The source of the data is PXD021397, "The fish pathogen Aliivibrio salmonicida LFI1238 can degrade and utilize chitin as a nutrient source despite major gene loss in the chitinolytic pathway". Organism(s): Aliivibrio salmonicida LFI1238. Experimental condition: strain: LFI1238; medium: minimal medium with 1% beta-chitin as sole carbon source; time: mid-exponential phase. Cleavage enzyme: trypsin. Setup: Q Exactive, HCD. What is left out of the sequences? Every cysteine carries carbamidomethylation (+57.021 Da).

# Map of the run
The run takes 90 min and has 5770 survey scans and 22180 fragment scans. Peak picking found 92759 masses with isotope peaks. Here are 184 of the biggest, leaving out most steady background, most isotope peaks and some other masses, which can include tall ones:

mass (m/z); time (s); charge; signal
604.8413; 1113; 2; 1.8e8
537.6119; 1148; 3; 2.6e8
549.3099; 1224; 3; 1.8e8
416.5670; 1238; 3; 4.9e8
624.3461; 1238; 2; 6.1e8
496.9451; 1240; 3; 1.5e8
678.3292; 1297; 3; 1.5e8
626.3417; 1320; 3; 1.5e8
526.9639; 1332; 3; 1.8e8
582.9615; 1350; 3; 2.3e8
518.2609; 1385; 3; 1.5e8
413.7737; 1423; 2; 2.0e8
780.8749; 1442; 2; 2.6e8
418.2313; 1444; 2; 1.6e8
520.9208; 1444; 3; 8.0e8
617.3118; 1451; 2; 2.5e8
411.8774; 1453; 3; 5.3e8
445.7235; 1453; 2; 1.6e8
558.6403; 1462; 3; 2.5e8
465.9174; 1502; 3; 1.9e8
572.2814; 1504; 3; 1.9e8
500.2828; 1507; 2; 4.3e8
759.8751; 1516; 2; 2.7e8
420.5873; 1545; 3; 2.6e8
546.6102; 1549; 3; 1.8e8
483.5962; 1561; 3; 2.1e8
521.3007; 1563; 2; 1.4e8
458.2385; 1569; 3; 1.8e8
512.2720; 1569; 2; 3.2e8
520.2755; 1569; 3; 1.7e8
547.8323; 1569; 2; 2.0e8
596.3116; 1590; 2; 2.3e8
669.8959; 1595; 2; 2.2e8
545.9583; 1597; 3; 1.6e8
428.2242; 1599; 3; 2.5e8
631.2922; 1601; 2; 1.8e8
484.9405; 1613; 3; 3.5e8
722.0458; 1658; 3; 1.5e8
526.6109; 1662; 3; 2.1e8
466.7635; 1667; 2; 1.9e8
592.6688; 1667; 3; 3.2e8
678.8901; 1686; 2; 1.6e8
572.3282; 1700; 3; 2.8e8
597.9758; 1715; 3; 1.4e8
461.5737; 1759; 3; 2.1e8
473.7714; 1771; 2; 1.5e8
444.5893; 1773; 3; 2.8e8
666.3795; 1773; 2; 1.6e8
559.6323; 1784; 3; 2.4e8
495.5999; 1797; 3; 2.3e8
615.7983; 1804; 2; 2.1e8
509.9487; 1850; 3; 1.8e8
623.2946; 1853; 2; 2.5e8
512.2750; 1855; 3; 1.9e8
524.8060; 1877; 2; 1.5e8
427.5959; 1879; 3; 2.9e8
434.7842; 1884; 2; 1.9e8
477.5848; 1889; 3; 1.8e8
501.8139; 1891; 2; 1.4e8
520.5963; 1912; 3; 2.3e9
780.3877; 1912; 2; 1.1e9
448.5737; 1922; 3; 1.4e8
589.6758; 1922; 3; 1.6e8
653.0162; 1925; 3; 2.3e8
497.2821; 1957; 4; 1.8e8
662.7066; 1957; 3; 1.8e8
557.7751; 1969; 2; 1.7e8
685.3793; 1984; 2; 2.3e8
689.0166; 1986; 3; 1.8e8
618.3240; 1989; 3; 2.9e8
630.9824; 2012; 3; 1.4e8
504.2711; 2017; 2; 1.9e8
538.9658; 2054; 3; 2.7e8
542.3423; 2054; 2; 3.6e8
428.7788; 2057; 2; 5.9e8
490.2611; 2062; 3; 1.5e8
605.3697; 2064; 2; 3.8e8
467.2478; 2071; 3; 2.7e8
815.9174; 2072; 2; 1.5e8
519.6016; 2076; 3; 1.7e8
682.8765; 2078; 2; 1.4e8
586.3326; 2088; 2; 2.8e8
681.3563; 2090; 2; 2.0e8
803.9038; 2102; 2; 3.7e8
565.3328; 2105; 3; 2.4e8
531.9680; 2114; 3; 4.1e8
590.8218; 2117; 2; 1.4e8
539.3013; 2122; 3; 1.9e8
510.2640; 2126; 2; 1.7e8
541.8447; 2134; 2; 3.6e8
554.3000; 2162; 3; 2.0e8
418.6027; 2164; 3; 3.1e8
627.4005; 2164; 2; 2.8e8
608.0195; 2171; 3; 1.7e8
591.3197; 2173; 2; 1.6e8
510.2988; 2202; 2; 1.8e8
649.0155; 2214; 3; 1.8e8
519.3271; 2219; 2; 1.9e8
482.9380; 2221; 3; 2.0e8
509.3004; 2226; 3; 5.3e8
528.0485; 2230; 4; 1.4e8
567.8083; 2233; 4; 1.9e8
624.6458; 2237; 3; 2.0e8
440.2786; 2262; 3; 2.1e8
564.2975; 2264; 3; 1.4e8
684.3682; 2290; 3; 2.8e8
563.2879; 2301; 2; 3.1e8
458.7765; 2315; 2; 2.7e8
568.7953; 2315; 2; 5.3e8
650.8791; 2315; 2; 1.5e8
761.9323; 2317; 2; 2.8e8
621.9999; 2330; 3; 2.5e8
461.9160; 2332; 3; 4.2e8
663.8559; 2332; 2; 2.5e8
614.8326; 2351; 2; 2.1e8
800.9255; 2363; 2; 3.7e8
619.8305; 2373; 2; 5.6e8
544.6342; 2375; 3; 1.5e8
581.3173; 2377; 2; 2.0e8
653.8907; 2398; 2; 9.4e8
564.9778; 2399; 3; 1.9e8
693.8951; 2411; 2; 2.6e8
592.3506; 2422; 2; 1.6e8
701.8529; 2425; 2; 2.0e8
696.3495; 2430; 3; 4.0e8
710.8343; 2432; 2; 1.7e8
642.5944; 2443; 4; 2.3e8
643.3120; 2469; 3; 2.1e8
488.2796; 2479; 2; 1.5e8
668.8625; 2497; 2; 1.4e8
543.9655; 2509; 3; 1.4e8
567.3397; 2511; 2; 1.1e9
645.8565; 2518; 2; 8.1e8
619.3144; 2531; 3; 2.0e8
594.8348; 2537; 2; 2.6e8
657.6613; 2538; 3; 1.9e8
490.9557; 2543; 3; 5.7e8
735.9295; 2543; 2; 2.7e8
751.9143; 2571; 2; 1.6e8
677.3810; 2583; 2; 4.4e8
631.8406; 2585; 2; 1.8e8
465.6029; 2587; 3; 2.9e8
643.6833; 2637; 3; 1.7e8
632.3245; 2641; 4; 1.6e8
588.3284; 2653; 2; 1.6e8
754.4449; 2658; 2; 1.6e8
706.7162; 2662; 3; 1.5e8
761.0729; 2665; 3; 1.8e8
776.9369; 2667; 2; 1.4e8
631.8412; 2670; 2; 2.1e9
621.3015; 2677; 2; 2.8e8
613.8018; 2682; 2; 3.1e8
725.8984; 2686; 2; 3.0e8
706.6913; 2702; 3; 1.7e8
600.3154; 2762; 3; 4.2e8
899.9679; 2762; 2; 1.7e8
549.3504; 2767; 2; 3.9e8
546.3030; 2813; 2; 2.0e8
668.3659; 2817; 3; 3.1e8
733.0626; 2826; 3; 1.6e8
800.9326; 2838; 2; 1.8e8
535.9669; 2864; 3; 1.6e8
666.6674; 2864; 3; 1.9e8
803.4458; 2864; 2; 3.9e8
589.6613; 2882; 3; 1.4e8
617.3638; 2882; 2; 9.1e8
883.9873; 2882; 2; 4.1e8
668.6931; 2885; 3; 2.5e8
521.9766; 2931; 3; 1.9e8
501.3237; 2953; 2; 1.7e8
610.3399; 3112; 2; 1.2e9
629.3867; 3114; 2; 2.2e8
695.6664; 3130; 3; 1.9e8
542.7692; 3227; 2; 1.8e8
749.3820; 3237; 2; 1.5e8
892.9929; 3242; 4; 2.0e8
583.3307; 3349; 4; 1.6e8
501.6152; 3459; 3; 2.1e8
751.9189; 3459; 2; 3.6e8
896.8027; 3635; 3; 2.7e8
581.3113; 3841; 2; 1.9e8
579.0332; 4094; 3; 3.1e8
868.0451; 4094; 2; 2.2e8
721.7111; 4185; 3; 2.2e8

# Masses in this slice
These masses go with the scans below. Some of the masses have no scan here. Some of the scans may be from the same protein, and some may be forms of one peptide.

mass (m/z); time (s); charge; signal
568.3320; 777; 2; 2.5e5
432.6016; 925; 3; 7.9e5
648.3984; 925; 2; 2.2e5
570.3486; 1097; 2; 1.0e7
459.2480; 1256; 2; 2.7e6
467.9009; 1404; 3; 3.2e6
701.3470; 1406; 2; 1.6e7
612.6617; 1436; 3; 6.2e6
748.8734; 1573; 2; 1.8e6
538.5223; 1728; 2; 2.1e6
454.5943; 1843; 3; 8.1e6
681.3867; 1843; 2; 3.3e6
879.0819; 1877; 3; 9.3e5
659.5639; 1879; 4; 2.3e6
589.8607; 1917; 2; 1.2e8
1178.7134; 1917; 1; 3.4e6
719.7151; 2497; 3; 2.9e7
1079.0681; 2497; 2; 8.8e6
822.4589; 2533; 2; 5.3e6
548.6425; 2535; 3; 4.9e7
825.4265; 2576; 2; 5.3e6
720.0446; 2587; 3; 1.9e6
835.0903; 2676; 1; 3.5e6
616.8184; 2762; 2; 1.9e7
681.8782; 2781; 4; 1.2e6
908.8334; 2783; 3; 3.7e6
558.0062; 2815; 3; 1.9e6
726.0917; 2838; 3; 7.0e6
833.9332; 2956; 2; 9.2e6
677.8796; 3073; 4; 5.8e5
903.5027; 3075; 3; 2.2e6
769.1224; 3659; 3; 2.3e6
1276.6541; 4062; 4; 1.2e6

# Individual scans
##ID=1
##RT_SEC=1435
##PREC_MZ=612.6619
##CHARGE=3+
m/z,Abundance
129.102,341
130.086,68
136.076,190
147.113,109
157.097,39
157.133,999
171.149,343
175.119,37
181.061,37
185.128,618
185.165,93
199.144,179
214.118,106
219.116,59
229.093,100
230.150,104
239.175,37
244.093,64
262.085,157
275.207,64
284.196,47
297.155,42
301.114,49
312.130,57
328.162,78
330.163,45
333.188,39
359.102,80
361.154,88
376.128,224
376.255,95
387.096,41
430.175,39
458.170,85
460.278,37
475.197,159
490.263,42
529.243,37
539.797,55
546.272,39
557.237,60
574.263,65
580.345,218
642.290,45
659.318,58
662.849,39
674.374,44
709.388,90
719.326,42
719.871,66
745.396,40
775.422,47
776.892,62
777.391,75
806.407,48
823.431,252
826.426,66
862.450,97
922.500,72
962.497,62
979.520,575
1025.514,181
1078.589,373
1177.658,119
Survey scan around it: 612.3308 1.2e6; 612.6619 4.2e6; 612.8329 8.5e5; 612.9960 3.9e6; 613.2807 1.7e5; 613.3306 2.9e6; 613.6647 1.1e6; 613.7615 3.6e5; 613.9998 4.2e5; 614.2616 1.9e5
Top hit: ALVNNM(ox)VVGVNEGFTKK (confident, 99%)
Annotation:
y1	147.11
y2	275.21
y3	376.26
y5	580.35
y6	709.39
y7	823.43
y8	922.50
y9	979.52
y9^2	490.26
y10	1078.59
y10^2	539.80
y11	1177.66
y12^2	662.85
y13^2	719.87
y14^2	776.89
y15^2	826.43
b2	185.13
b3	284.20
b6	659.32
y1-H2O	129.10
y1-NH3	130.09
y7-NH3	806.41
y9-NH3	962.50
b6-NH3	642.29
a2	157.13
int. VG	157.10
int. VN	214.12
int. NN	229.09
int. TK	230.15
int. NE	244.09
int. NM(ox)	262.09
int. NEG	301.11
int. VNN	328.16
int. NM(ox)V	361.15
int. NNM(ox)	376.13
int. VNNM(ox)	475.20
y14^2 iso1	777.39
Likely interfering peptide: VVYSTVDAIEK, charge 2, m/z 612.33; its peaks: b2 199.14, y4 460.28, y6 674.37, y7 775.42, y8 862.45, y9 1025.51

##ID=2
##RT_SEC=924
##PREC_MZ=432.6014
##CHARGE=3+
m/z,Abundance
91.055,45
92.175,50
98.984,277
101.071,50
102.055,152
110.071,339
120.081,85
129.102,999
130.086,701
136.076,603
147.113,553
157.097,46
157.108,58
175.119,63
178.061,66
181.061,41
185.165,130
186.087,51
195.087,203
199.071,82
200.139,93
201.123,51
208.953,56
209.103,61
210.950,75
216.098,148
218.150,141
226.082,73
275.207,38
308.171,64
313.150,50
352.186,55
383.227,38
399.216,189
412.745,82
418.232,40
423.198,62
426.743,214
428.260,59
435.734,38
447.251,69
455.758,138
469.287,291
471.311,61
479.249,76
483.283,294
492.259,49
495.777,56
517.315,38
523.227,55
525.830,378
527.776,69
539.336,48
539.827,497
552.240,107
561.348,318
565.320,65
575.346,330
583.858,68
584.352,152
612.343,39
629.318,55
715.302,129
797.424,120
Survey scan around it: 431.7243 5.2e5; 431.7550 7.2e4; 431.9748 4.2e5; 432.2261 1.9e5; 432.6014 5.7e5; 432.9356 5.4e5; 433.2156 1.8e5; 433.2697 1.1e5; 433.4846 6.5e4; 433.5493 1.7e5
Top hit: RQLRPNSLLAK (confident, 99%)
Annotation:
y1	147.11
y2	218.15
b6^2	383.23
b7^2	426.74
b8^2	483.28
b9^2	539.83
b10^2	575.35
y1-H2O	129.10
y1-NH3	130.09
y2-H2O	200.14
y2-NH3	201.12
y10-H2O^2	561.35
b7-NH3^2	418.23
Imm-Q	101.07

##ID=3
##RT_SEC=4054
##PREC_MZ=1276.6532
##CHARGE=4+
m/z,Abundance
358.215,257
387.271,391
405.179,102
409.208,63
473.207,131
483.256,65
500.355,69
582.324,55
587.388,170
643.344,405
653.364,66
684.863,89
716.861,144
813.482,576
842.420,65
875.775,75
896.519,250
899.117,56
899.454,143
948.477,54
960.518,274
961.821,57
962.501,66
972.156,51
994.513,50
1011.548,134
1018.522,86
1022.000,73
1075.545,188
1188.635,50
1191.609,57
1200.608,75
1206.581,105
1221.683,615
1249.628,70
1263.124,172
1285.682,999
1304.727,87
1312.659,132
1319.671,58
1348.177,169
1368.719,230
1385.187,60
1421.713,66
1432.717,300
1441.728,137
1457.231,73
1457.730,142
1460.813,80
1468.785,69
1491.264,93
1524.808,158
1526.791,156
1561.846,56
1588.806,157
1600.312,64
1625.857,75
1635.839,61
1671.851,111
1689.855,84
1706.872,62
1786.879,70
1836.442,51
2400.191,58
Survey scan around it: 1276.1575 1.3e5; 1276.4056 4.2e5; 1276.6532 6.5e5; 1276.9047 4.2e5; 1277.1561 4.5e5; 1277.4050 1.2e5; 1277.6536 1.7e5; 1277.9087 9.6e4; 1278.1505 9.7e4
Top hit: not identified

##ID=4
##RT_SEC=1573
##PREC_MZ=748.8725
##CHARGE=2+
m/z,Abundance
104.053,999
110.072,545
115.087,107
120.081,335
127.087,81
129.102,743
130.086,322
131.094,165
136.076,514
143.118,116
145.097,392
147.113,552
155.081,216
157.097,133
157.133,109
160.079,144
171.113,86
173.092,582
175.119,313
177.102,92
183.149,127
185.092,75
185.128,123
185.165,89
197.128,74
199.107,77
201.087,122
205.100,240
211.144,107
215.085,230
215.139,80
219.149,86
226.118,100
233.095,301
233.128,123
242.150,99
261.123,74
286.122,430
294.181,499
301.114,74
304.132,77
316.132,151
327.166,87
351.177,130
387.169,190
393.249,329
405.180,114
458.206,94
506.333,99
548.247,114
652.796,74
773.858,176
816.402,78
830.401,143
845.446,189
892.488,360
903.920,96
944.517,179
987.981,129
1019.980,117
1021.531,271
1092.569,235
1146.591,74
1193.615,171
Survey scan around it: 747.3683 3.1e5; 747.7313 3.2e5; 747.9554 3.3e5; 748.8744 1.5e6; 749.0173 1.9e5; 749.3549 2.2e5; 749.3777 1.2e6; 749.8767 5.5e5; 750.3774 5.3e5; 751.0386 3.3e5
Top hit: ATMTAEGNNTIVFK (confident, 99%)
Annotation:
y1	147.11
y2	294.18
y3	393.25
y4	506.33
y8	892.49
y9	1021.53
y10	1092.57
y11	1193.62
b2	173.09
b3	304.13
b4	405.18
y1-H2O	129.10
y1-NH3	130.09
b2-H2O	155.08
b3-H2O	286.12
b4-H2O	387.17
b5-H2O	458.21
a2	145.10
int. TI-H2O	197.13
int. AE	201.09
int. TM-CO	205.10
int. TM-H2O	215.09
int. TI	215.14
int. TM	233.10
int. EGN	301.11
Imm-M	104.05
Imm-F	120.08

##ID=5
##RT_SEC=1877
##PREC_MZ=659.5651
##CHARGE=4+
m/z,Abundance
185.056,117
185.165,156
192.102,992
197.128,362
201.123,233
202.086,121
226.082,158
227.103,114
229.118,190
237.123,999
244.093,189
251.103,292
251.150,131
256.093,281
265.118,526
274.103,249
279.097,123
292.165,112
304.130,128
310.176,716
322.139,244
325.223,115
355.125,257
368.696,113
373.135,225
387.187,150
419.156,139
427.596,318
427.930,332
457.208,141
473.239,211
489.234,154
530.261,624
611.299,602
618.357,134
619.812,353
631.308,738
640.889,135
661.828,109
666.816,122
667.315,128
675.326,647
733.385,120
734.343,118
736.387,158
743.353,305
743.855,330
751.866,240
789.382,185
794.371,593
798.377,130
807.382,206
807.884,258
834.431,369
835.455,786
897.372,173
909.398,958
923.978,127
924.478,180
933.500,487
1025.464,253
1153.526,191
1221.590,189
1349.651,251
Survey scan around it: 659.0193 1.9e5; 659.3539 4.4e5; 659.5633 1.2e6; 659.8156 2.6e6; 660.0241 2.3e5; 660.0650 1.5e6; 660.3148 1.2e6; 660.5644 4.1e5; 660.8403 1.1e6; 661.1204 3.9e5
Top hit: YTPVKADRFEYDQIDYTGYYK (fairly confident, 90%)
Annotation:
y2	310.18
y3	473.24
y3^2	237.12
y4	530.26
y5	631.31
y6	794.37
y7	909.40
b2	265.12
b12^2	743.35
b13^2	807.38
y2-H2O	292.17
b12-H2O^2	734.34
b13-H2O^2	798.38
int. YTG-H2O	304.13
int. YTG	322.14
int. PVK	325.22
b12^2 iso1	743.86
b13^2 iso1	807.88

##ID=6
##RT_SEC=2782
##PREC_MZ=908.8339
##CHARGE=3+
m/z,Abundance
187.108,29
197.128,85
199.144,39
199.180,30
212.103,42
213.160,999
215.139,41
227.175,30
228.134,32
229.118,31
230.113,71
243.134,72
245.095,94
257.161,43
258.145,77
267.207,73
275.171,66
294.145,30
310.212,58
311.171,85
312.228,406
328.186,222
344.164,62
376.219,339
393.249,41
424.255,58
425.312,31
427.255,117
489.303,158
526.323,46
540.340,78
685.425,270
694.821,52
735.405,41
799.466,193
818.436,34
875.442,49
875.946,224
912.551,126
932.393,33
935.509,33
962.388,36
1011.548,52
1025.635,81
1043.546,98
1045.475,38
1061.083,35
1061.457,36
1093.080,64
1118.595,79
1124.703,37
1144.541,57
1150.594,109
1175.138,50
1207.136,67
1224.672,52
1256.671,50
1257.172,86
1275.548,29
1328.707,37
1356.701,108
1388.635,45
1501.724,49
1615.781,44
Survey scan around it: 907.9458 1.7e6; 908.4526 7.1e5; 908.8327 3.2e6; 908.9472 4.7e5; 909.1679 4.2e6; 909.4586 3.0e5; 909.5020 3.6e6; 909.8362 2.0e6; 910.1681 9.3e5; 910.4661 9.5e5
Top hit: IVVIDVSETRDEPM(ox)VLINPVITQK (confident, 99%)
Annotation:
y2	275.17
y3	376.22
y4	489.30
y6	685.43
y7	799.47
y8	912.55
y9	1025.64
y10	1124.70
y16^2	935.51
y18^2	1043.55
y19^2	1093.08
y20^2	1150.59
y21^2	1207.14
y22^2	1256.67
b2	213.16
b3	312.23
b4	425.31
b5	540.34
b12	1356.70
b20^2	1118.60
b21^2	1175.14
y2-H2O	257.16
y2-NH3	258.15
y18-CH4SO^2	1011.55
y19-CH4SO^2	1061.08
y22-CH4SO^2	1224.67
a12	1328.71
int. VS	187.11
int. PV	197.13
int. VV	199.14
int. LI-CO	199.18
int. NP	212.10
int. IT	215.14
int. LI	227.18
int. IN	228.13
int. ID	229.12
int. TQ	230.11
int. PM(ox)	245.10
int. PVI	310.21
int. NPV	311.17
int. VID	328.19
int. PM(ox)V	344.16
int. INPV	424.26
int. VVID	427.26
y22^2 iso1	1257.17

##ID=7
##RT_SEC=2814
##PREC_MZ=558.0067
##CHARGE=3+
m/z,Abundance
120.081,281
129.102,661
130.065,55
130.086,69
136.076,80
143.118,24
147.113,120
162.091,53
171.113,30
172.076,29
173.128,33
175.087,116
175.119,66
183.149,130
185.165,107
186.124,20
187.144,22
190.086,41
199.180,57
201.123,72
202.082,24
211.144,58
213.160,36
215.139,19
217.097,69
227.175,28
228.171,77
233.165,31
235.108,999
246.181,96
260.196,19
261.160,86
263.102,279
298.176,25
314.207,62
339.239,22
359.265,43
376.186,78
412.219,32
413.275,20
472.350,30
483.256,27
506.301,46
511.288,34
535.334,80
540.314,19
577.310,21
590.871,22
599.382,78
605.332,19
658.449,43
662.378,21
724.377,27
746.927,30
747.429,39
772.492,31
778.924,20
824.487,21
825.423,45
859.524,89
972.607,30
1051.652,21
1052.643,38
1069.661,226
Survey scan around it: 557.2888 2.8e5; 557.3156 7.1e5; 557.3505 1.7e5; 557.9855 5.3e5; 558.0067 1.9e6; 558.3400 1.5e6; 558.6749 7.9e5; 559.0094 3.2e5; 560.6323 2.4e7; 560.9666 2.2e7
Top hit: DFLVKPISNVSLLVK (confident, 99%)
Annotation:
y1	147.11
y2	246.18
y3	359.27
y4	472.35
y6	658.45
y7	772.49
y8	859.52
y9	972.61
y10	1069.66
y10^2	535.33
y11^2	599.38
b2	263.10
b3	376.19
y1-H2O	129.10
y1-NH3	130.09
y2-H2O	228.17
y10-H2O	1051.65
y10-NH3	1052.64
y11-NH3^2	590.87
a2	235.11
int. IS-CO	173.13
int. PI-CO	183.15
int. LV-CO	185.17
int. LL-CO	199.18
int. IS	201.12
int. SN	202.08
int. PI	211.14
int. LV	213.16
int. LL	227.18
int. FL-CO	233.17
int. FL	261.16
int. PIS	298.18
int. SLL	314.21
int. KPI	339.24
int. PISN	412.22
int. VSLL	413.28
int. PISNV	511.29
Imm-F	120.08

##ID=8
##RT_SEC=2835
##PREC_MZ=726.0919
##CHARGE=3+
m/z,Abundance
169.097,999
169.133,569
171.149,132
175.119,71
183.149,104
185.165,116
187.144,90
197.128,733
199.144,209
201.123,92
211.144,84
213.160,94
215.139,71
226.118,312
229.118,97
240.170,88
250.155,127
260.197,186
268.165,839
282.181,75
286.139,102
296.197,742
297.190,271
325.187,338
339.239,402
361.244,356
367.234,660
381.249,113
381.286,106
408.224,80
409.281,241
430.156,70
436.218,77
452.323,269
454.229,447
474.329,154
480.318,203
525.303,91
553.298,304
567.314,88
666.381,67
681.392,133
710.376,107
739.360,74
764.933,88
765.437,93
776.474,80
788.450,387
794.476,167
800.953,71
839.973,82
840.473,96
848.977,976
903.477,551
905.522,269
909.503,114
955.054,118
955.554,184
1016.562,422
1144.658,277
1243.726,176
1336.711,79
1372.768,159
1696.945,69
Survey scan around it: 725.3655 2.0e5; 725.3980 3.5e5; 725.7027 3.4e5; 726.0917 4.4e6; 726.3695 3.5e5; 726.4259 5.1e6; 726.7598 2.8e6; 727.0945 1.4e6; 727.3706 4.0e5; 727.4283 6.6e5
Top hit: APVVLPAGVEVKLN(deam)GQEITIK (confident, 99%)
Annotation:
y2	260.20
y3	361.24
y4	474.33
y7	788.45
y8	903.48
y9	1016.56
y10	1144.66
y11	1243.73
y12	1372.77
y14^2	764.93
y16	1696.95
y16^2	848.98
y17^2	905.52
y18^2	955.05
b2	169.10
b3	268.17
b4	367.23
b5	480.32
y16-H2O^2	839.97
b3-H2O	250.16
a3	240.17
a4	339.24
a5	452.32
int. PV-CO	169.13
int. VV-CO	171.15
int. LP-CO	183.15
int. VL-CO	185.17
int. IT-CO	187.14
int. PV	197.13
int. VV	199.14
int. VE-CO	201.12
int. LP	211.14
int. VL	213.16
int. IT	215.14
int. PAG	226.12
int. VE	229.12
int. LPA	282.18
int. GVE	286.14
int. PVV	296.20
int. PAGV	325.19
int. VLPA	381.25
int. PVVL	409.28
int. N(deam)GQE	430.16
int. PAGVE	454.23
int. PAGVEV	553.30
y14^2 iso1	765.44
y16-H2O^2 iso1	840.47
y18^2 iso1	955.55

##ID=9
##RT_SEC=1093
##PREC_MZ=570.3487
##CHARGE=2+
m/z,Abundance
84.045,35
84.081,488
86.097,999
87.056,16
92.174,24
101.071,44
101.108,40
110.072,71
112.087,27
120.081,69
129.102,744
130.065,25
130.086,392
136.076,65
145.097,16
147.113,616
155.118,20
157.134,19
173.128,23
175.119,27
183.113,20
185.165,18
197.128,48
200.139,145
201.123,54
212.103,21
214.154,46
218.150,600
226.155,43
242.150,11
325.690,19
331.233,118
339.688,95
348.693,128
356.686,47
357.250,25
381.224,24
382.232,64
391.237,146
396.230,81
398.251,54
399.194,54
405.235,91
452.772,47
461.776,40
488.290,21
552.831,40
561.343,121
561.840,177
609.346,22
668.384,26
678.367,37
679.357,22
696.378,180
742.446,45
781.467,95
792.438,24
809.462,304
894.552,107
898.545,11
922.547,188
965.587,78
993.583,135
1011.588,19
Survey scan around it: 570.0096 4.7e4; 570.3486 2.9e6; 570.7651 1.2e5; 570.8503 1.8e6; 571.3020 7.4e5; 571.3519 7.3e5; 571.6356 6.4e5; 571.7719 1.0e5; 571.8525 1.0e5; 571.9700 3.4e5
Compared with scan 2, this peptide measures about 156.10 Da lighter. Recurring here: that scan's y1 and y2. Moved by the same mass, divided by the ion's charge: scan 2's b7^2 to 348.69 (b6^2 here), b8^2 to 405.24 (b7^2 here), b9^2 to 461.78 (b8^2 here).
Top hit: QLRPNSLLAK (confident, 99%)
Annotation:
y1	147.11
y2	218.15
y3	331.23
y7	742.45
y8	898.55
b2	242.15
b3	398.25
b5	609.35
b6	696.38
b6^2	348.69
b7	809.46
b7^2	405.24
b8	922.55
b8^2	461.78
b9	993.58
y1-H2O	129.10
y1-NH3	130.09
y2-H2O	200.14
y2-NH3	201.12
b3-NH3	381.22
b6-H2O	678.37
b6-NH3	679.36
b6-H2O^2	339.69
b7-NH3	792.44
b7-H2O^2	396.23
b8-H2O^2	452.77
b9-H2O^2	488.29
a1	101.07
a2	214.15
a6	668.38
a7	781.47
a8	894.55
a9	965.59
p-H2O^2	561.34
p-NH3^2	561.84
int. PN	212.10
Imm-Q-NH3	84.05
Imm-K-NH3	84.08
Imm-L/I	86.10
Imm-N	87.06
Imm-K	101.11
Imm-R-NH3	112.09

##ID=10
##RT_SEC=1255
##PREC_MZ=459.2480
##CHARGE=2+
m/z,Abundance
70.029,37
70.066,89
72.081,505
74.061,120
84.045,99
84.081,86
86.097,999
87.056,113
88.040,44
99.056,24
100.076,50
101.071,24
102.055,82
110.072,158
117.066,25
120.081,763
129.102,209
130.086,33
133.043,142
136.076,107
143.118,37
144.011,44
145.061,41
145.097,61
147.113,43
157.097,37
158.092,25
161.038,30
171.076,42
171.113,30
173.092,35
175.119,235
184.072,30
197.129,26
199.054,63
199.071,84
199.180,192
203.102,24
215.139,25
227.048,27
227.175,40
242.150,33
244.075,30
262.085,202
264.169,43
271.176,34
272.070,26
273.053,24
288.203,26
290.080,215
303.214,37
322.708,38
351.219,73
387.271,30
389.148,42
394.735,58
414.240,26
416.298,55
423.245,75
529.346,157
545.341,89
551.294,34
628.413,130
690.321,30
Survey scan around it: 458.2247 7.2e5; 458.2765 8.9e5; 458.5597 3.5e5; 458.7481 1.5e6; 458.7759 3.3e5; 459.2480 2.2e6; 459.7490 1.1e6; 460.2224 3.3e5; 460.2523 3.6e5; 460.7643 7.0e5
Top hit: CEVAAVLR (confident, 99%)
Annotation:
y1	175.12
y2	288.20
y3	387.27
y5	529.35
y6	628.41
b2	290.08
b3	389.15
y1-NH3	158.09
y2-NH3	271.18
b2-H2O	272.07
a1	133.04
a2	262.09
int. VA-CO	143.12
int. VA	171.11
int. VAA	242.15
Imm-V	72.08
Imm-E-H2O	84.05
Imm-L/I	86.10
Imm-E	102.06

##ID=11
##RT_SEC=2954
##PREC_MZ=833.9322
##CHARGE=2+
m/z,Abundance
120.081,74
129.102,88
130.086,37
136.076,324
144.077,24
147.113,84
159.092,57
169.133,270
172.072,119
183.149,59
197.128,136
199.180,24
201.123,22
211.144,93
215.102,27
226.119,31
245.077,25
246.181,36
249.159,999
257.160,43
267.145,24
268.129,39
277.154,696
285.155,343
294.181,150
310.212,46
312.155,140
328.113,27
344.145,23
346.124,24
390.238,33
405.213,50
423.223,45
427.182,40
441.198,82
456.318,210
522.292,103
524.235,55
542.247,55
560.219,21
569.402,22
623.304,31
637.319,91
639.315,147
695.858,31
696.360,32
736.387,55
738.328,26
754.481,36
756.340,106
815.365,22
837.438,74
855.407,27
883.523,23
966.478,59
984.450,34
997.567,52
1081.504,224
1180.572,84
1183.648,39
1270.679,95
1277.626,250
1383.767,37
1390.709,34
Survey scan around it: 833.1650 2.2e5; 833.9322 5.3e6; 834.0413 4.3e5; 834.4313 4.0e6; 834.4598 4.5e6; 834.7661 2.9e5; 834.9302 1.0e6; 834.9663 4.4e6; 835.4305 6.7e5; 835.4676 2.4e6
Top hit: YILPVDETVDVEFK (confident, 99%)
Annotation:
y1	147.11
y2	294.18
y3	423.22
y4	522.29
y5	637.32
y6	736.39
y7	837.44
y8	966.48
y9	1081.50
y10	1180.57
y11	1277.63
y11^2	639.32
y12	1390.71
y12^2	695.86
b2	277.15
b3	390.24
y1-H2O	129.10
y1-NH3	130.09
y3-H2O	405.21
a2	249.16
int. PV-CO	169.13
int. LP-CO	183.15
int. PV	197.13
int. TV	201.12
int. LP	211.14
int. VD	215.10
int. DE	245.08
int. LPV	310.21
int. PVD	312.16
int. DET-H2O	328.11
int. VDE	344.15
int. DET	346.12
int. PVDE	441.20
int. PVDET	542.25
Imm-F	120.08
Imm-Y	136.08
y12^2 iso1	696.36
Likely interfering peptide: NGLISWNEANLPLVK, charge 2, m/z 834.46; its peaks: b2 172.07, y2 246.18, b3 285.16, y4 456.32, y5 569.40, y7 754.48, y8 883.52, y9 997.57, y10 1183.65, y11 1270.68, y12 1383.77

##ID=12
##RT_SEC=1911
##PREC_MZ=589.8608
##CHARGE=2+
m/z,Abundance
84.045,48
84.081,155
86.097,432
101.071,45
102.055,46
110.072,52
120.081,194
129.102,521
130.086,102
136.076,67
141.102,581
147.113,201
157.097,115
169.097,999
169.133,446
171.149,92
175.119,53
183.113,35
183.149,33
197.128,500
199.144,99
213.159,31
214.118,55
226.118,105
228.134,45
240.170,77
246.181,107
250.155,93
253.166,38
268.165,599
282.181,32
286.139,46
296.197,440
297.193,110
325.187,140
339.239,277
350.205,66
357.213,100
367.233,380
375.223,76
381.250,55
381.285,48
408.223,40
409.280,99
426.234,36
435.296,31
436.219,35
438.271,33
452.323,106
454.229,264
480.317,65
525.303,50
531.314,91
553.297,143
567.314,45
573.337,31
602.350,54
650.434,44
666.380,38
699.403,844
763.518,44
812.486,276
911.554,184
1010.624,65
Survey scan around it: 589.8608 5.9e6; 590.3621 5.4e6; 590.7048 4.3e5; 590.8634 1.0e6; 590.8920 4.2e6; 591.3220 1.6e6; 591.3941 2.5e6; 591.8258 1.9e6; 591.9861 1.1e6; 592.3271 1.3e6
Against scan 8, the neutral mass is about 997.55 Da lighter. The peaks in common include scan 8's b2, b3, b4 and b5. Shifted by that mass, divided by the ion's charge: scan 8's y10 to 147.11 (y1 here), y11 to 246.18 (y2 here), y12 to 375.22 (y3 here), y16 to 699.40 (y7 here), y16^2 to 350.21 (y7^2 here).
Top hit: APVVLPAGVEVK (confident, 99%)
Annotation:
y1	147.11
y2	246.18
y3	375.22
y5	531.31
y6	602.35
y7	699.40
y7^2	350.21
y8	812.49
y9	911.55
y10	1010.62
b2	169.10
b3	268.17
b4	367.23
b5	480.32
y1-H2O	129.10
y1-NH3	130.09
y3-H2O	357.21
b3-H2O	250.16
a2	141.10
a3	240.17
a4	339.24
a5	452.32
int. GV	157.10
int. PV-CO	169.13
int. VV-CO	171.15
int. PV	197.13
int. VV	199.14
int. VL	213.16
int. PAG	226.12
int. AGV	228.13
int. LPA	282.18
int. GVE	286.14
int. PVV	296.20
int. PAGV	325.19
int. VLPA	381.25
int. PVVL	409.28
int. PAGVE	454.23
int. PAGVEV	553.30
Imm-E-H2O	84.05
Imm-K-NH3	84.08
Imm-L/I	86.10
Imm-E	102.06

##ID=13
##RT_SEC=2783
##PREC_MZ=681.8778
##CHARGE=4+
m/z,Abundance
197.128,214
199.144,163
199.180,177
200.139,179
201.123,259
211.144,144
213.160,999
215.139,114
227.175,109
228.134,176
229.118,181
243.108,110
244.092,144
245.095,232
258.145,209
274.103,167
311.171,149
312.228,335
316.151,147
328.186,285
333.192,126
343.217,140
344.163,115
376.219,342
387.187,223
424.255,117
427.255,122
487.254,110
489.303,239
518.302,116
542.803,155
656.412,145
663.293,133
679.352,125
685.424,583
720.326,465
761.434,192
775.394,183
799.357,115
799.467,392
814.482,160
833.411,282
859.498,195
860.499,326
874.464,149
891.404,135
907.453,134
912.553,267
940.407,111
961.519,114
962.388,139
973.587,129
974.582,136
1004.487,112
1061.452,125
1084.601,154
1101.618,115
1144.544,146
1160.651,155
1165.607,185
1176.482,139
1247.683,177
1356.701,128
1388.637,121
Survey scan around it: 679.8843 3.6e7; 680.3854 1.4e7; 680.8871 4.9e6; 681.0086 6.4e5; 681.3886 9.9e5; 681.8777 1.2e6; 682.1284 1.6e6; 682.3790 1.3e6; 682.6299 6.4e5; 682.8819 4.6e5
The same neutral mass as scan 6, at another charge and at about the same time. The peaks in common include that scan's b2, b3, b12, y3, y4, y6, y7 and y8.
Top hit: IVVIDVSETRDEPM(ox)VLINPVITQK (fairly confident, 90%)
Annotation:
y3	376.22
y4	489.30
y6	685.42
y6^2	343.22
y7	799.47
y8	912.55
b2	213.16
b3	312.23
b12	1356.70
y2-NH3	258.15
int. NPV	311.17
int. VSE	316.15
int. VID	328.19
int. PM(ox)V	344.16
int. INPV	424.26
int. VVID	427.26

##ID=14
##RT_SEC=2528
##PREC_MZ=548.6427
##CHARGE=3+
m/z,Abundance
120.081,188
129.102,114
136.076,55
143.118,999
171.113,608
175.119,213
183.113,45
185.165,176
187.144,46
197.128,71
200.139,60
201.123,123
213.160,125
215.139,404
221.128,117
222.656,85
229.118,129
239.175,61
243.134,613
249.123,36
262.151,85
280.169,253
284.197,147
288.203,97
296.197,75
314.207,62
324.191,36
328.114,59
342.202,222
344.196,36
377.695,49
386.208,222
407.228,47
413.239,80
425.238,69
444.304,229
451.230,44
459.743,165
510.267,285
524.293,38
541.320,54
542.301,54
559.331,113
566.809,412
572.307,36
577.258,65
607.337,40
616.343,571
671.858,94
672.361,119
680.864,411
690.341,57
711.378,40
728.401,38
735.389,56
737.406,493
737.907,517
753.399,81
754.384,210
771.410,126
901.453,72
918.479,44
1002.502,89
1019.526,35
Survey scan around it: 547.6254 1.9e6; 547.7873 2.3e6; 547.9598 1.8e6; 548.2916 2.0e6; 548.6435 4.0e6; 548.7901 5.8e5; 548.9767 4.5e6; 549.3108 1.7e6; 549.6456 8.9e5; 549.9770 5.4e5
Top hit: AVLEVLTFPDDRLR (confident, 99%)
Annotation:
y1	175.12
y2	288.20
y3	444.30
y3^2	222.66
y4	559.33
y4^2	280.17
y6	771.41
y6^2	386.21
y7	918.48
y7^2	459.74
y8	1019.53
y8^2	510.27
y9^2	566.81
y10^2	616.34
y11^2	680.86
y12^2	737.41
b2	171.11
b3	284.20
b4	413.24
y4-H2O	541.32
y4-NH3	542.30
y6-H2O	753.40
y6-NH3	754.38
y6-NH3^2	377.70
y7-NH3	901.45
y7-NH3^2	451.23
y8-NH3	1002.50
y10-H2O^2	607.34
y11-H2O^2	671.86
y12-H2O^2	728.40
a2	143.12
int. VL-CO	185.17
int. LT-CO	187.14
int. LT-H2O	197.13
int. EV-CO	201.12
int. VL	213.16
int. LT	215.14
int. TF-CO	221.13
int. EV	229.12
int. LE	243.13
int. TF	249.12
int. VLT-H2O	296.20
int. VLT	314.21
int. VLE-H2O	324.19
int. PDD	328.11
int. VLE	342.20
Imm-F	120.08
y11-H2O^2 iso1	672.36
y12^2 iso1	737.91

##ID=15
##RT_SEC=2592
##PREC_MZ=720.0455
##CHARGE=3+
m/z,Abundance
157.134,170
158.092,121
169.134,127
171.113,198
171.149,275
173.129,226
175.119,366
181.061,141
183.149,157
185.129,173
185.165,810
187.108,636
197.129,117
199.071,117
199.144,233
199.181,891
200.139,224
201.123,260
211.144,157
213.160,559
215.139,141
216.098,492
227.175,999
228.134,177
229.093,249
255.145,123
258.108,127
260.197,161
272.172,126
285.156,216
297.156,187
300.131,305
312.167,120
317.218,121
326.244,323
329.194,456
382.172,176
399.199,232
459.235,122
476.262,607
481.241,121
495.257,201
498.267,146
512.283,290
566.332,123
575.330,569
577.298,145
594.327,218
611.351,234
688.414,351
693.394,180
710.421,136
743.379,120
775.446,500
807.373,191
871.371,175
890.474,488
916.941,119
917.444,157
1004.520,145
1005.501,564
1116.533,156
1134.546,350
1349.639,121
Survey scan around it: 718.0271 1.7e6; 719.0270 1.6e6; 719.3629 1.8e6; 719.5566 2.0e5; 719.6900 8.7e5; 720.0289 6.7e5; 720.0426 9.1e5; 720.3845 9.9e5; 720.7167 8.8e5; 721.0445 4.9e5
Top hit: VLNNAVVVSQEDN(deam)SIVFGPR (confident, 99%)
Annotation:
y1	175.12
y2	272.17
y3	329.19
y4	476.26
y5	575.33
y6	688.41
y7	775.45
y8	890.47
y9	1005.50
y10	1134.55
y12	1349.64
b2	213.16
b5	512.28
b6	611.35
b7	710.42
y1-NH3	158.09
y2-NH3	255.15
y3-NH3	312.17
y4-NH3	459.24
y10-H2O	1116.53
b5-NH3	495.26
b6-NH3	594.33
b7-NH3	693.39
a2	185.17
int. AV	171.11
int. VV-CO	171.15
int. SI-CO	173.13
int. VS	187.11
int. VV	199.14
int. LN-CO	200.14
int. SI	201.12
int. SQ	216.10
int. LN	228.13
int. NN	229.09
int. QE	258.11
int. NAV	285.16
int. NNA	300.13
int. NNAV	399.20

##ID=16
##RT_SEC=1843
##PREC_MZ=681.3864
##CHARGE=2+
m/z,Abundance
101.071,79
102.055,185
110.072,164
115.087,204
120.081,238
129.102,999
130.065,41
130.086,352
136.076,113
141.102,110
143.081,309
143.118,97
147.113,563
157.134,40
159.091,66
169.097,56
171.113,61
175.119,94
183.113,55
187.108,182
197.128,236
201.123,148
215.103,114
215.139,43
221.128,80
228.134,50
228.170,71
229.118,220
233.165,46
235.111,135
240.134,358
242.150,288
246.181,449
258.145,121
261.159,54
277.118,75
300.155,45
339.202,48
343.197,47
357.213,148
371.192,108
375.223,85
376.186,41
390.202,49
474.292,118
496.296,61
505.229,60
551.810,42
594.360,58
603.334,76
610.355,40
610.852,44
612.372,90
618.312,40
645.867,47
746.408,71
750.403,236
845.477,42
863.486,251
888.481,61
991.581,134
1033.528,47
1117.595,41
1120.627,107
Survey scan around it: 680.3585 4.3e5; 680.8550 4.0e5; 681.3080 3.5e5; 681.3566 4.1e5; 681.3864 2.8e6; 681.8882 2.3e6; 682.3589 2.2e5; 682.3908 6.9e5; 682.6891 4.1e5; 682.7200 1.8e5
Top hit: AAVEKLFEVEVK (confident, 99%)
Annotation:
y1	147.11
y2	246.18
y3	375.22
y4	474.29
y5	603.33
y6	750.40
y7	863.49
y8	991.58
y8^2	496.30
y9	1120.63
y10^2	610.36
y11^2	645.87
b2	143.08
b3	242.15
b4	371.19
b6	612.37
b8	888.48
y1-H2O	129.10
y1-NH3	130.09
y2-H2O	228.17
y3-H2O	357.21
y7-H2O	845.48
y9-H2O^2	551.81
b6-H2O	594.36
a2	115.09
a4	343.20
int. AV-CO	143.12
int. AV	171.11
int. VE-CO	201.12
int. VE	229.12
int. LF-CO	233.17
int. EK-H2O	240.13
int. EK	258.15
int. LF	261.16
int. FE	277.12
int. AVE	300.16
int. FEV	376.19
int. LFE	390.20
int. FEVE	505.23
Imm-E	102.06
Imm-F	120.08
y10^2 iso1	610.85

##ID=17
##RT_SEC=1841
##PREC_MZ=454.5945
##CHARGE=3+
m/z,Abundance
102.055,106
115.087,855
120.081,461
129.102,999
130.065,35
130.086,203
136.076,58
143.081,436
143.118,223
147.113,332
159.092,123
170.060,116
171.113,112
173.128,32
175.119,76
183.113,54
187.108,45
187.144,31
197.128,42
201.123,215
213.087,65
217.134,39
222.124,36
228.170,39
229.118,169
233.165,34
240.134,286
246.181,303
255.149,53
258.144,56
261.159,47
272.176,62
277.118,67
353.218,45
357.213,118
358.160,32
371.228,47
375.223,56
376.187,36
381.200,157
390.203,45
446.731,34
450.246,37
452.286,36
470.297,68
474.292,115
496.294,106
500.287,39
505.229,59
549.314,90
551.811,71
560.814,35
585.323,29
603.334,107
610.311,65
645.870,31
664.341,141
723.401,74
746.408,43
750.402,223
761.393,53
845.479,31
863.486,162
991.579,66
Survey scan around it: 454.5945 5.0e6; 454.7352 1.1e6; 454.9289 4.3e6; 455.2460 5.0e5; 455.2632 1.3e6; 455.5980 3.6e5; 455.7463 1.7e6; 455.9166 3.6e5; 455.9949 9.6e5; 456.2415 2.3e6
The same neutral mass as scan 16, in a different charge state and at about the same time. The peaks in common include that scan's y3, y4, y5, y6, y7, y8, y8^2 and y11^2.
Top hit: AAVEKLFEVEVK (confident, 99%)
Annotation:
y1	147.11
y2	246.18
y3	375.22
y4	474.29
y5	603.33
y6	750.40
y7	863.49
y8	991.58
y8^2	496.29
y9^2	560.81
y11^2	645.87
b2	143.08
y1-H2O	129.10
y1-NH3	130.09
y2-H2O	228.17
y3-H2O	357.21
y5-H2O	585.32
y7-H2O	845.48
y9-H2O^2	551.81
a2	115.09
int. AV-CO	143.12
int. AV	171.11
int. VE-CO	201.12
int. VE	229.12
int. LF-CO	233.17
int. EK-H2O	240.13
int. EK	258.14
int. LF	261.16
int. FE	277.12
int. EKL-H2O	353.22
int. EVE	358.16
int. EKL	371.23
int. FEV	376.19
int. LFE	390.20
int. VEKL	470.30
int. FEVE	505.23
Imm-E	102.06
Imm-F	120.08

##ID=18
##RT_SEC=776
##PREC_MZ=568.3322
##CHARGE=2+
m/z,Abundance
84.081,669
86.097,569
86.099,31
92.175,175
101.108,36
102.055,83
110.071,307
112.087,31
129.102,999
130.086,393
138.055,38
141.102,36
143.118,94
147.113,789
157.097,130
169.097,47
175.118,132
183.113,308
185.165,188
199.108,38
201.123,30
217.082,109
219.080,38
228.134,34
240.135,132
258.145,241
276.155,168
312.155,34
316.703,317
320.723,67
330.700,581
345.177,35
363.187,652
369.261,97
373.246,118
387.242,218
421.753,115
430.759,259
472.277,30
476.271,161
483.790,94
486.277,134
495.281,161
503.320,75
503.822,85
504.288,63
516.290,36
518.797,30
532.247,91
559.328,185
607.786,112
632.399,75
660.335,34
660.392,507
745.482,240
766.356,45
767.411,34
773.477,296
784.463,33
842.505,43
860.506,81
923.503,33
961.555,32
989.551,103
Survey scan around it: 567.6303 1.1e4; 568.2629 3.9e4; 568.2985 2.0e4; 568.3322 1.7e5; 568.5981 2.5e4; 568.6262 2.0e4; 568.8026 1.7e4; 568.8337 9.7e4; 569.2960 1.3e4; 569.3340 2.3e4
Top hit: VLRGPHISEK (confident, 99%)
Annotation:
y1	147.11
y2	276.16
y3	363.19
y4	476.27
y7	767.41
y8	923.50
y9^2	518.80
b3	369.26
b6	660.39
b6^2	330.70
b7	773.48
b7^2	387.24
b8	860.51
b8^2	430.76
b9	989.55
b9^2	495.28
y1-H2O	129.10
y1-NH3	130.09
y2-H2O	258.15
y3-H2O	345.18
b8-H2O	842.51
b8-H2O^2	421.75
b9-H2O^2	486.28
a2	185.17
a6	632.40
a7	745.48
a9	961.56
p-H2O^2	559.33
int. IS-H2O	183.11
int. IS	201.12
int. SE	217.08
Imm-K-NH3	84.08
Imm-L/I	86.10
Imm-K	101.11
Imm-E	102.06
Imm-H	110.07
Imm-R-NH3	112.09

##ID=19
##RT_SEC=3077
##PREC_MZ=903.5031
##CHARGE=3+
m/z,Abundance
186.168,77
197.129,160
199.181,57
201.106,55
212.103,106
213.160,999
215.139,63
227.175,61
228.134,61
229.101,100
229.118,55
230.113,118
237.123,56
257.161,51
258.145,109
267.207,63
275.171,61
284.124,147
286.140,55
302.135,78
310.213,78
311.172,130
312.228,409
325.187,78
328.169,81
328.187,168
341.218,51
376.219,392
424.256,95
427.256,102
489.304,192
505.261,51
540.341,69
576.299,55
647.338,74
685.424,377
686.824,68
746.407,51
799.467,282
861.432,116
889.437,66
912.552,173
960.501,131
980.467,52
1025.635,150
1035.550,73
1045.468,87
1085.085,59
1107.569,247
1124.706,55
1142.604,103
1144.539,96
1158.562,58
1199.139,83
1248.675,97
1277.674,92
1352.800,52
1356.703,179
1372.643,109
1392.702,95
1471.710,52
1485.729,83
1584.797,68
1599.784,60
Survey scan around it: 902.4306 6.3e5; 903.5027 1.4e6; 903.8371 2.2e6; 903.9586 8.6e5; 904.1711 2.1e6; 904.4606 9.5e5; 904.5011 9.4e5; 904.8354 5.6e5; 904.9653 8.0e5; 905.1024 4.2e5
Against scan 6, this peptide measures about 15.99 Da lighter. Shared peaks include that scan's y2, y3, y4, y6, y7, y8, y9 and y10. Moved by the same mass, divided by the ion's charge: scan 6's y18^2 to 1035.55, y19^2 to 1085.09, y20^2 to 1142.60, y21^2 to 1199.14, y22^2 to 1248.68.
Top hit: IVVIDVSETRDEPMVLINPVITQK (confident, 99%)
Annotation:
y2	275.17
y3	376.22
y4	489.30
y6	685.42
y7	799.47
y8	912.55
y9	1025.64
y10	1124.71
y12	1352.80
y18^2	1035.55
y19^2	1085.09
y20^2	1142.60
y21^2	1199.14
y22^2	1248.68
b2	213.16
b3	312.23
b5	540.34
b12	1356.70
b14	1584.80
y2-H2O	257.16
y2-NH3	258.15
int. PV	197.13
int. LI-CO	199.18
int. PM-CO	201.11
int. NP	212.10
int. IT	215.14
int. LI	227.18
int. IN	228.13
int. PM	229.10
int. ID	229.12
int. TQ	230.11
int. PVI	310.21
int. NPV	311.17
int. INP	325.19
int. PMV	328.17
int. VID	328.19
int. LIN	341.22
int. INPV	424.26
int. VVID	427.26
Likely interfering peptide: ATELDGLFVDVAASEAAK, charge 2, m/z 903.96; its peaks: b3 302.14, y5 505.26, y6 576.30, y7 647.34, y8 746.41, y9 861.43, y10 960.50, y11 1107.57, y13 1277.67, y14 1392.70

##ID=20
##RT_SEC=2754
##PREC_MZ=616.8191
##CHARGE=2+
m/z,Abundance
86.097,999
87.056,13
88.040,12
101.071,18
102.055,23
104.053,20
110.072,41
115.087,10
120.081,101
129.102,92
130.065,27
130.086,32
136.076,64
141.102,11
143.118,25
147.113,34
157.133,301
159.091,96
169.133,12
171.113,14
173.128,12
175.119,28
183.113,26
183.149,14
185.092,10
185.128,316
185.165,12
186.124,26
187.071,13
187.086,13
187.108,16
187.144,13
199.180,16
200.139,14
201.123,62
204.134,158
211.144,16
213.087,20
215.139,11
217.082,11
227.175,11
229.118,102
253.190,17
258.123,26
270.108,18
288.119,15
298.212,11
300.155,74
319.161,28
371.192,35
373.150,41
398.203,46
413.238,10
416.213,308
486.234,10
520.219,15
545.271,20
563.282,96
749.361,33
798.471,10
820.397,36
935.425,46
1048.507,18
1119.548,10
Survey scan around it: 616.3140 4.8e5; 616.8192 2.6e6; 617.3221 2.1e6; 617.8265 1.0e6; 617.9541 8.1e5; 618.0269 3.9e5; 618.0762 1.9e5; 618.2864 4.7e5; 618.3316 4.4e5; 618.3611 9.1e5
Top hit: IAIDAWFPDGK (confident, 99%)
Annotation:
y1	147.11
y2	204.13
y3	319.16
y4	416.21
y5	563.28
y6	749.36
y7	820.40
y8	935.43
y9	1048.51
y10	1119.55
b2	185.13
b3	298.21
b4	413.24
y1-H2O	129.10
y1-NH3	130.09
y2-H2O	186.12
y2-NH3	187.11
y4-H2O	398.20
y5-H2O	545.27
a2	157.13
int. PD-CO	185.09
int. DA	187.07
int. ID-CO	201.12
int. PD	213.09
int. ID	229.12
int. AW	258.12
int. PDG	270.11
int. AID	300.16
int. AIDA	371.19
int. DAW	373.15
int. IDAW	486.23
int. DAWF	520.22
Imm-L/I	86.10
Imm-D	88.04
Imm-F	120.08
Imm-W	159.09

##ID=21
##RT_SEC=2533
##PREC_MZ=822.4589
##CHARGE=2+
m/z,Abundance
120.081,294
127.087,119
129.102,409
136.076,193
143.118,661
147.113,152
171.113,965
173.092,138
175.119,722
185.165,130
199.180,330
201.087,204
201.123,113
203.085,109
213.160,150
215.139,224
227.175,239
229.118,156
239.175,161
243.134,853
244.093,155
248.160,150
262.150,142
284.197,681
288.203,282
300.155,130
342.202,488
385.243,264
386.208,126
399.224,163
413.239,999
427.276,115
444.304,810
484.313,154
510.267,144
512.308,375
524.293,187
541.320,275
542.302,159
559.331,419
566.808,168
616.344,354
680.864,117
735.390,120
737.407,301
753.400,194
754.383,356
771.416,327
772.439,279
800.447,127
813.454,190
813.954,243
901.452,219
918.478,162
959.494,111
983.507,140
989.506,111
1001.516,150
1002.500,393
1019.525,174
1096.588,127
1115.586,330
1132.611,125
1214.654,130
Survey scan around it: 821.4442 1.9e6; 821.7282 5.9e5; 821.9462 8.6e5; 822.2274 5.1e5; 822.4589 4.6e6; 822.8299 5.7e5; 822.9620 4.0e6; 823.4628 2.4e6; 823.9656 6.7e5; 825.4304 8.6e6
Same neutral mass as scan 14, at another charge and at about the same time. Shared peaks include that scan's y6, y7, y8, y8^2, y9^2, y10^2, y11^2 and y12^2.
Top hit: AVLEVLTFPDDRLR (confident, 99%)
Annotation:
y1	175.12
y2	288.20
y3	444.30
y4	559.33
y6	771.42
y7	918.48
y8	1019.53
y8^2	510.27
y9	1132.61
y9^2	566.81
y10^2	616.34
y11^2	680.86
y12^2	737.41
b2	171.11
b3	284.20
b4	413.24
b5	512.31
y3-NH3	427.28
y4-H2O	541.32
y4-NH3	542.30
y6-H2O	753.40
y6-NH3	754.38
y7-NH3	901.45
y8-H2O	1001.52
y8-NH3	1002.50
y9-NH3	1115.59
y10-NH3	1214.65
a2	143.12
a4	385.24
a5	484.31
p-H2O^2	813.45
int. VL-CO	185.17
int. EV-CO	201.12
int. VL	213.16
int. LT	215.14
int. EV	229.12
int. LE	243.13
int. VLE	342.20
Imm-F	120.08
p-H2O^2 iso1	813.95

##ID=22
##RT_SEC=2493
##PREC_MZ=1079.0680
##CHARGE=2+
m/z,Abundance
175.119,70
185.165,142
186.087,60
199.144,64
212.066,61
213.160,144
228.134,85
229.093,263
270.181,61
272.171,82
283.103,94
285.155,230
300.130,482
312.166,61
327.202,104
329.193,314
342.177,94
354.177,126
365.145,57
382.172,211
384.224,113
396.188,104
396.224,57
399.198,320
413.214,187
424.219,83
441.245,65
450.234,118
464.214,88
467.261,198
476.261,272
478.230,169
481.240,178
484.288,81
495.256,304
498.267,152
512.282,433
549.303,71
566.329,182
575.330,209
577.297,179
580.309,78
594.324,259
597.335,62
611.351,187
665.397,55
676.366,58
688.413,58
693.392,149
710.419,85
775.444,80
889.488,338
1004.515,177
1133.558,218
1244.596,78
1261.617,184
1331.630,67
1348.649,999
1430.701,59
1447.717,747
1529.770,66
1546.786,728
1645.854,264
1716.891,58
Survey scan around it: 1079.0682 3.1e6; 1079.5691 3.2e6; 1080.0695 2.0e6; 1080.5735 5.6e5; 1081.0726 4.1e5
Against scan 15, the neutral mass is about 0.99 Da lighter. Recurring here: that scan's b7, y1, y2, y3, y4, y5, y6 and y7. Shifted by that mass: that scan's y8 to 889.49, y9 to 1004.52, y10 to 1133.56, y12 to 1348.65.
Top hit: VLNNAVVVSQEDNSIVFGPR (confident, 99%)
Annotation:
y1	175.12
y2	272.17
y3	329.19
y4	476.26
y5	575.33
y6	688.41
y7	775.44
y8	889.49
y9	1004.52
y10	1133.56
y11	1261.62
y12	1348.65
y13	1447.72
y14	1546.79
y15	1645.85
y16	1716.89
b2	213.16
b3	327.20
b4	441.25
b5	512.28
b6	611.35
b7	710.42
y3-NH3	312.17
y11-NH3	1244.60
y12-NH3	1331.63
y13-NH3	1430.70
y14-NH3	1529.77
b4-NH3	424.22
b5-NH3	495.26
b6-NH3	594.32
b7-NH3	693.39
a2	185.17
a5	484.29
int. NA	186.09
int. VV	199.14
int. LN	228.13
int. NN	229.09
int. AVV	270.18
int. NAV	285.16
int. NNA	300.13
int. LNN	342.18
int. NAVV	384.22
int. NNAV	399.20
int. LNNA	413.21

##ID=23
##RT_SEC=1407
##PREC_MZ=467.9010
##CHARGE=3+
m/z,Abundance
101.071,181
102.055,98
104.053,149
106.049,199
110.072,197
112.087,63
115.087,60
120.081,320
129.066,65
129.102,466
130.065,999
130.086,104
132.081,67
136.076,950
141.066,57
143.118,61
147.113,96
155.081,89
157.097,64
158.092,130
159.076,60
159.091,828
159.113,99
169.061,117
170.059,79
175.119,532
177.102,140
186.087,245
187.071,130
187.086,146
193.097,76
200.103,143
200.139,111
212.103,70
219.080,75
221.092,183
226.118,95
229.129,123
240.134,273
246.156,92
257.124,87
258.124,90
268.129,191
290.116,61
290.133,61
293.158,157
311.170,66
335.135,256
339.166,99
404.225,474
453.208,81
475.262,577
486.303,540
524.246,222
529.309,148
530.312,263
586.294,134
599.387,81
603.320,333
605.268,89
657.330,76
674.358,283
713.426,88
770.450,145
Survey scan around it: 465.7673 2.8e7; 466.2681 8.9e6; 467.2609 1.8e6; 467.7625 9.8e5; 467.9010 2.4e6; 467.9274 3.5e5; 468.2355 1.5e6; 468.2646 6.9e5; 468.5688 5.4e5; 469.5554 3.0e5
Top hit: EGVANAWAQAGTAR (confident, 99%)
Annotation:
y1	175.12
y2	246.16
y4	404.23
y5	475.26
y6	603.32
y7	674.36
b2	187.07
y1-NH3	158.09
y2-NH3	229.13
y6-NH3	586.29
y6-H2O^2	293.16
y7-NH3	657.33
b2-H2O	169.06
b3-H2O	268.13
b4-H2O	339.17
b5-H2O	453.21
b6-H2O	524.25
a1	102.06
a2	159.08
int. ANA	257.12
Imm-Q	101.07
Imm-R-NH3	112.09
Imm-W	159.09
Likely interfering peptide: YGNLPTIR, charge 2, m/z 467.26; its peaks: b2 221.09, b3 335.14, y4 486.30, y5 599.39, y6 713.43, y7 770.45

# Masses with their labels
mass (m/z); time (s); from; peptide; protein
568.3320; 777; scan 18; VLRGPHISEK; rplW
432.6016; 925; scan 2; RQLRPNSLLAK; rpmI
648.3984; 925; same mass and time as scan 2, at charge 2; RQLRPNSLLAK; rpmI
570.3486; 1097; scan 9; QLRPNSLLAK; rpmI
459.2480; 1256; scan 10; CEVAAVLR; rpmI
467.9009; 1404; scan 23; EGVANAWAQAGTAR; rplF
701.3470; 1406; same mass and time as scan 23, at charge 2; EGVANAWAQAGTAR; rplF
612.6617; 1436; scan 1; ALVNNM(ox)VVGVNEGFTKK; rplF
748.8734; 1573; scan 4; ATMTAEGNNTIVFK; rplW
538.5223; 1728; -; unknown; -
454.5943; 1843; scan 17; AAVEKLFEVEVK; rplW
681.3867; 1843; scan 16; AAVEKLFEVEVK; rplW
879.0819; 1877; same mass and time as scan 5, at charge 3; YTPVKADRFEYDQIDYTGYYK; Exported protein (B6ELM2)
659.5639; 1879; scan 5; YTPVKADRFEYDQIDYTGYYK; Exported protein (B6ELM2)
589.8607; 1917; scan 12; APVVLPAGVEVK; rplF
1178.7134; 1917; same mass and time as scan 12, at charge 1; APVVLPAGVEVK; rplF
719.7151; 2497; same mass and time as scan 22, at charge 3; VLNNAVVVSQEDNSIVFGPR; rplF
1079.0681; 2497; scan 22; VLNNAVVVSQEDNSIVFGPR; rplF
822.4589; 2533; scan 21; AVLEVLTFPDDRLR; def
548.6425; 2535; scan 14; AVLEVLTFPDDRLR; def
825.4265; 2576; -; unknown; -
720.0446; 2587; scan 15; VLNNAVVVSQEDN(deam)SIVFGPR; rplF
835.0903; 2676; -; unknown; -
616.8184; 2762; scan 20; IAIDAWFPDGK; Exported protein (B6ELM2)
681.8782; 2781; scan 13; IVVIDVSETRDEPM(ox)VLINPVITQK; def
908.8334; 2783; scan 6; IVVIDVSETRDEPM(ox)VLINPVITQK; def
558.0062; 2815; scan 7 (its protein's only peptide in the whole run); DFLVKPISNVSLLVK; Response regulator (B6EJ39) (rests on one peptide)
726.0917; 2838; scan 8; APVVLPAGVEVKLN(deam)GQEITIK; rplF
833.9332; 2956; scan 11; YILPVDETVDVEFK; Exported protein (B6ELM2)
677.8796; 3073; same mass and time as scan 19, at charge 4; IVVIDVSETRDEPMVLINPVITQK; def
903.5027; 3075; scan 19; IVVIDVSETRDEPMVLINPVITQK; def
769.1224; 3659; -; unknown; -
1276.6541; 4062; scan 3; unknown; -

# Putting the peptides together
- Scans 1, 8, 12, 15, 22 and 23: 5 peptides of Large ribosomal subunit protein uL6 (rplF, B6EPU0). These scans cover residues 7-27 and 36-86 of its 177 residues.
- Scans 2, 9 and 10: 3 peptides of Large ribosomal subunit protein bL35 (rpmI, B6EN32). These scans cover residues 41-59 of its 64 residues.
- Scans 4, 16, 17 and 18: 3 peptides of Large ribosomal subunit protein uL23 (rplW, B6EPS7). These scans cover residues 10-33 and 45-56 of its 100 residues.
- Scans 5, 11 and 20: 3 peptides of Exported protein (VSAL_I0400, B6ELM2). These scans cover residues 32-42, 79-99 and 183-196 of its 232 residues.
- Scans 6, 13, 14, 19 and 21: 2 peptides of Peptide deformylase (def, B6EP21). These scans cover residues 2-15 and 58-81 of its 169 residues.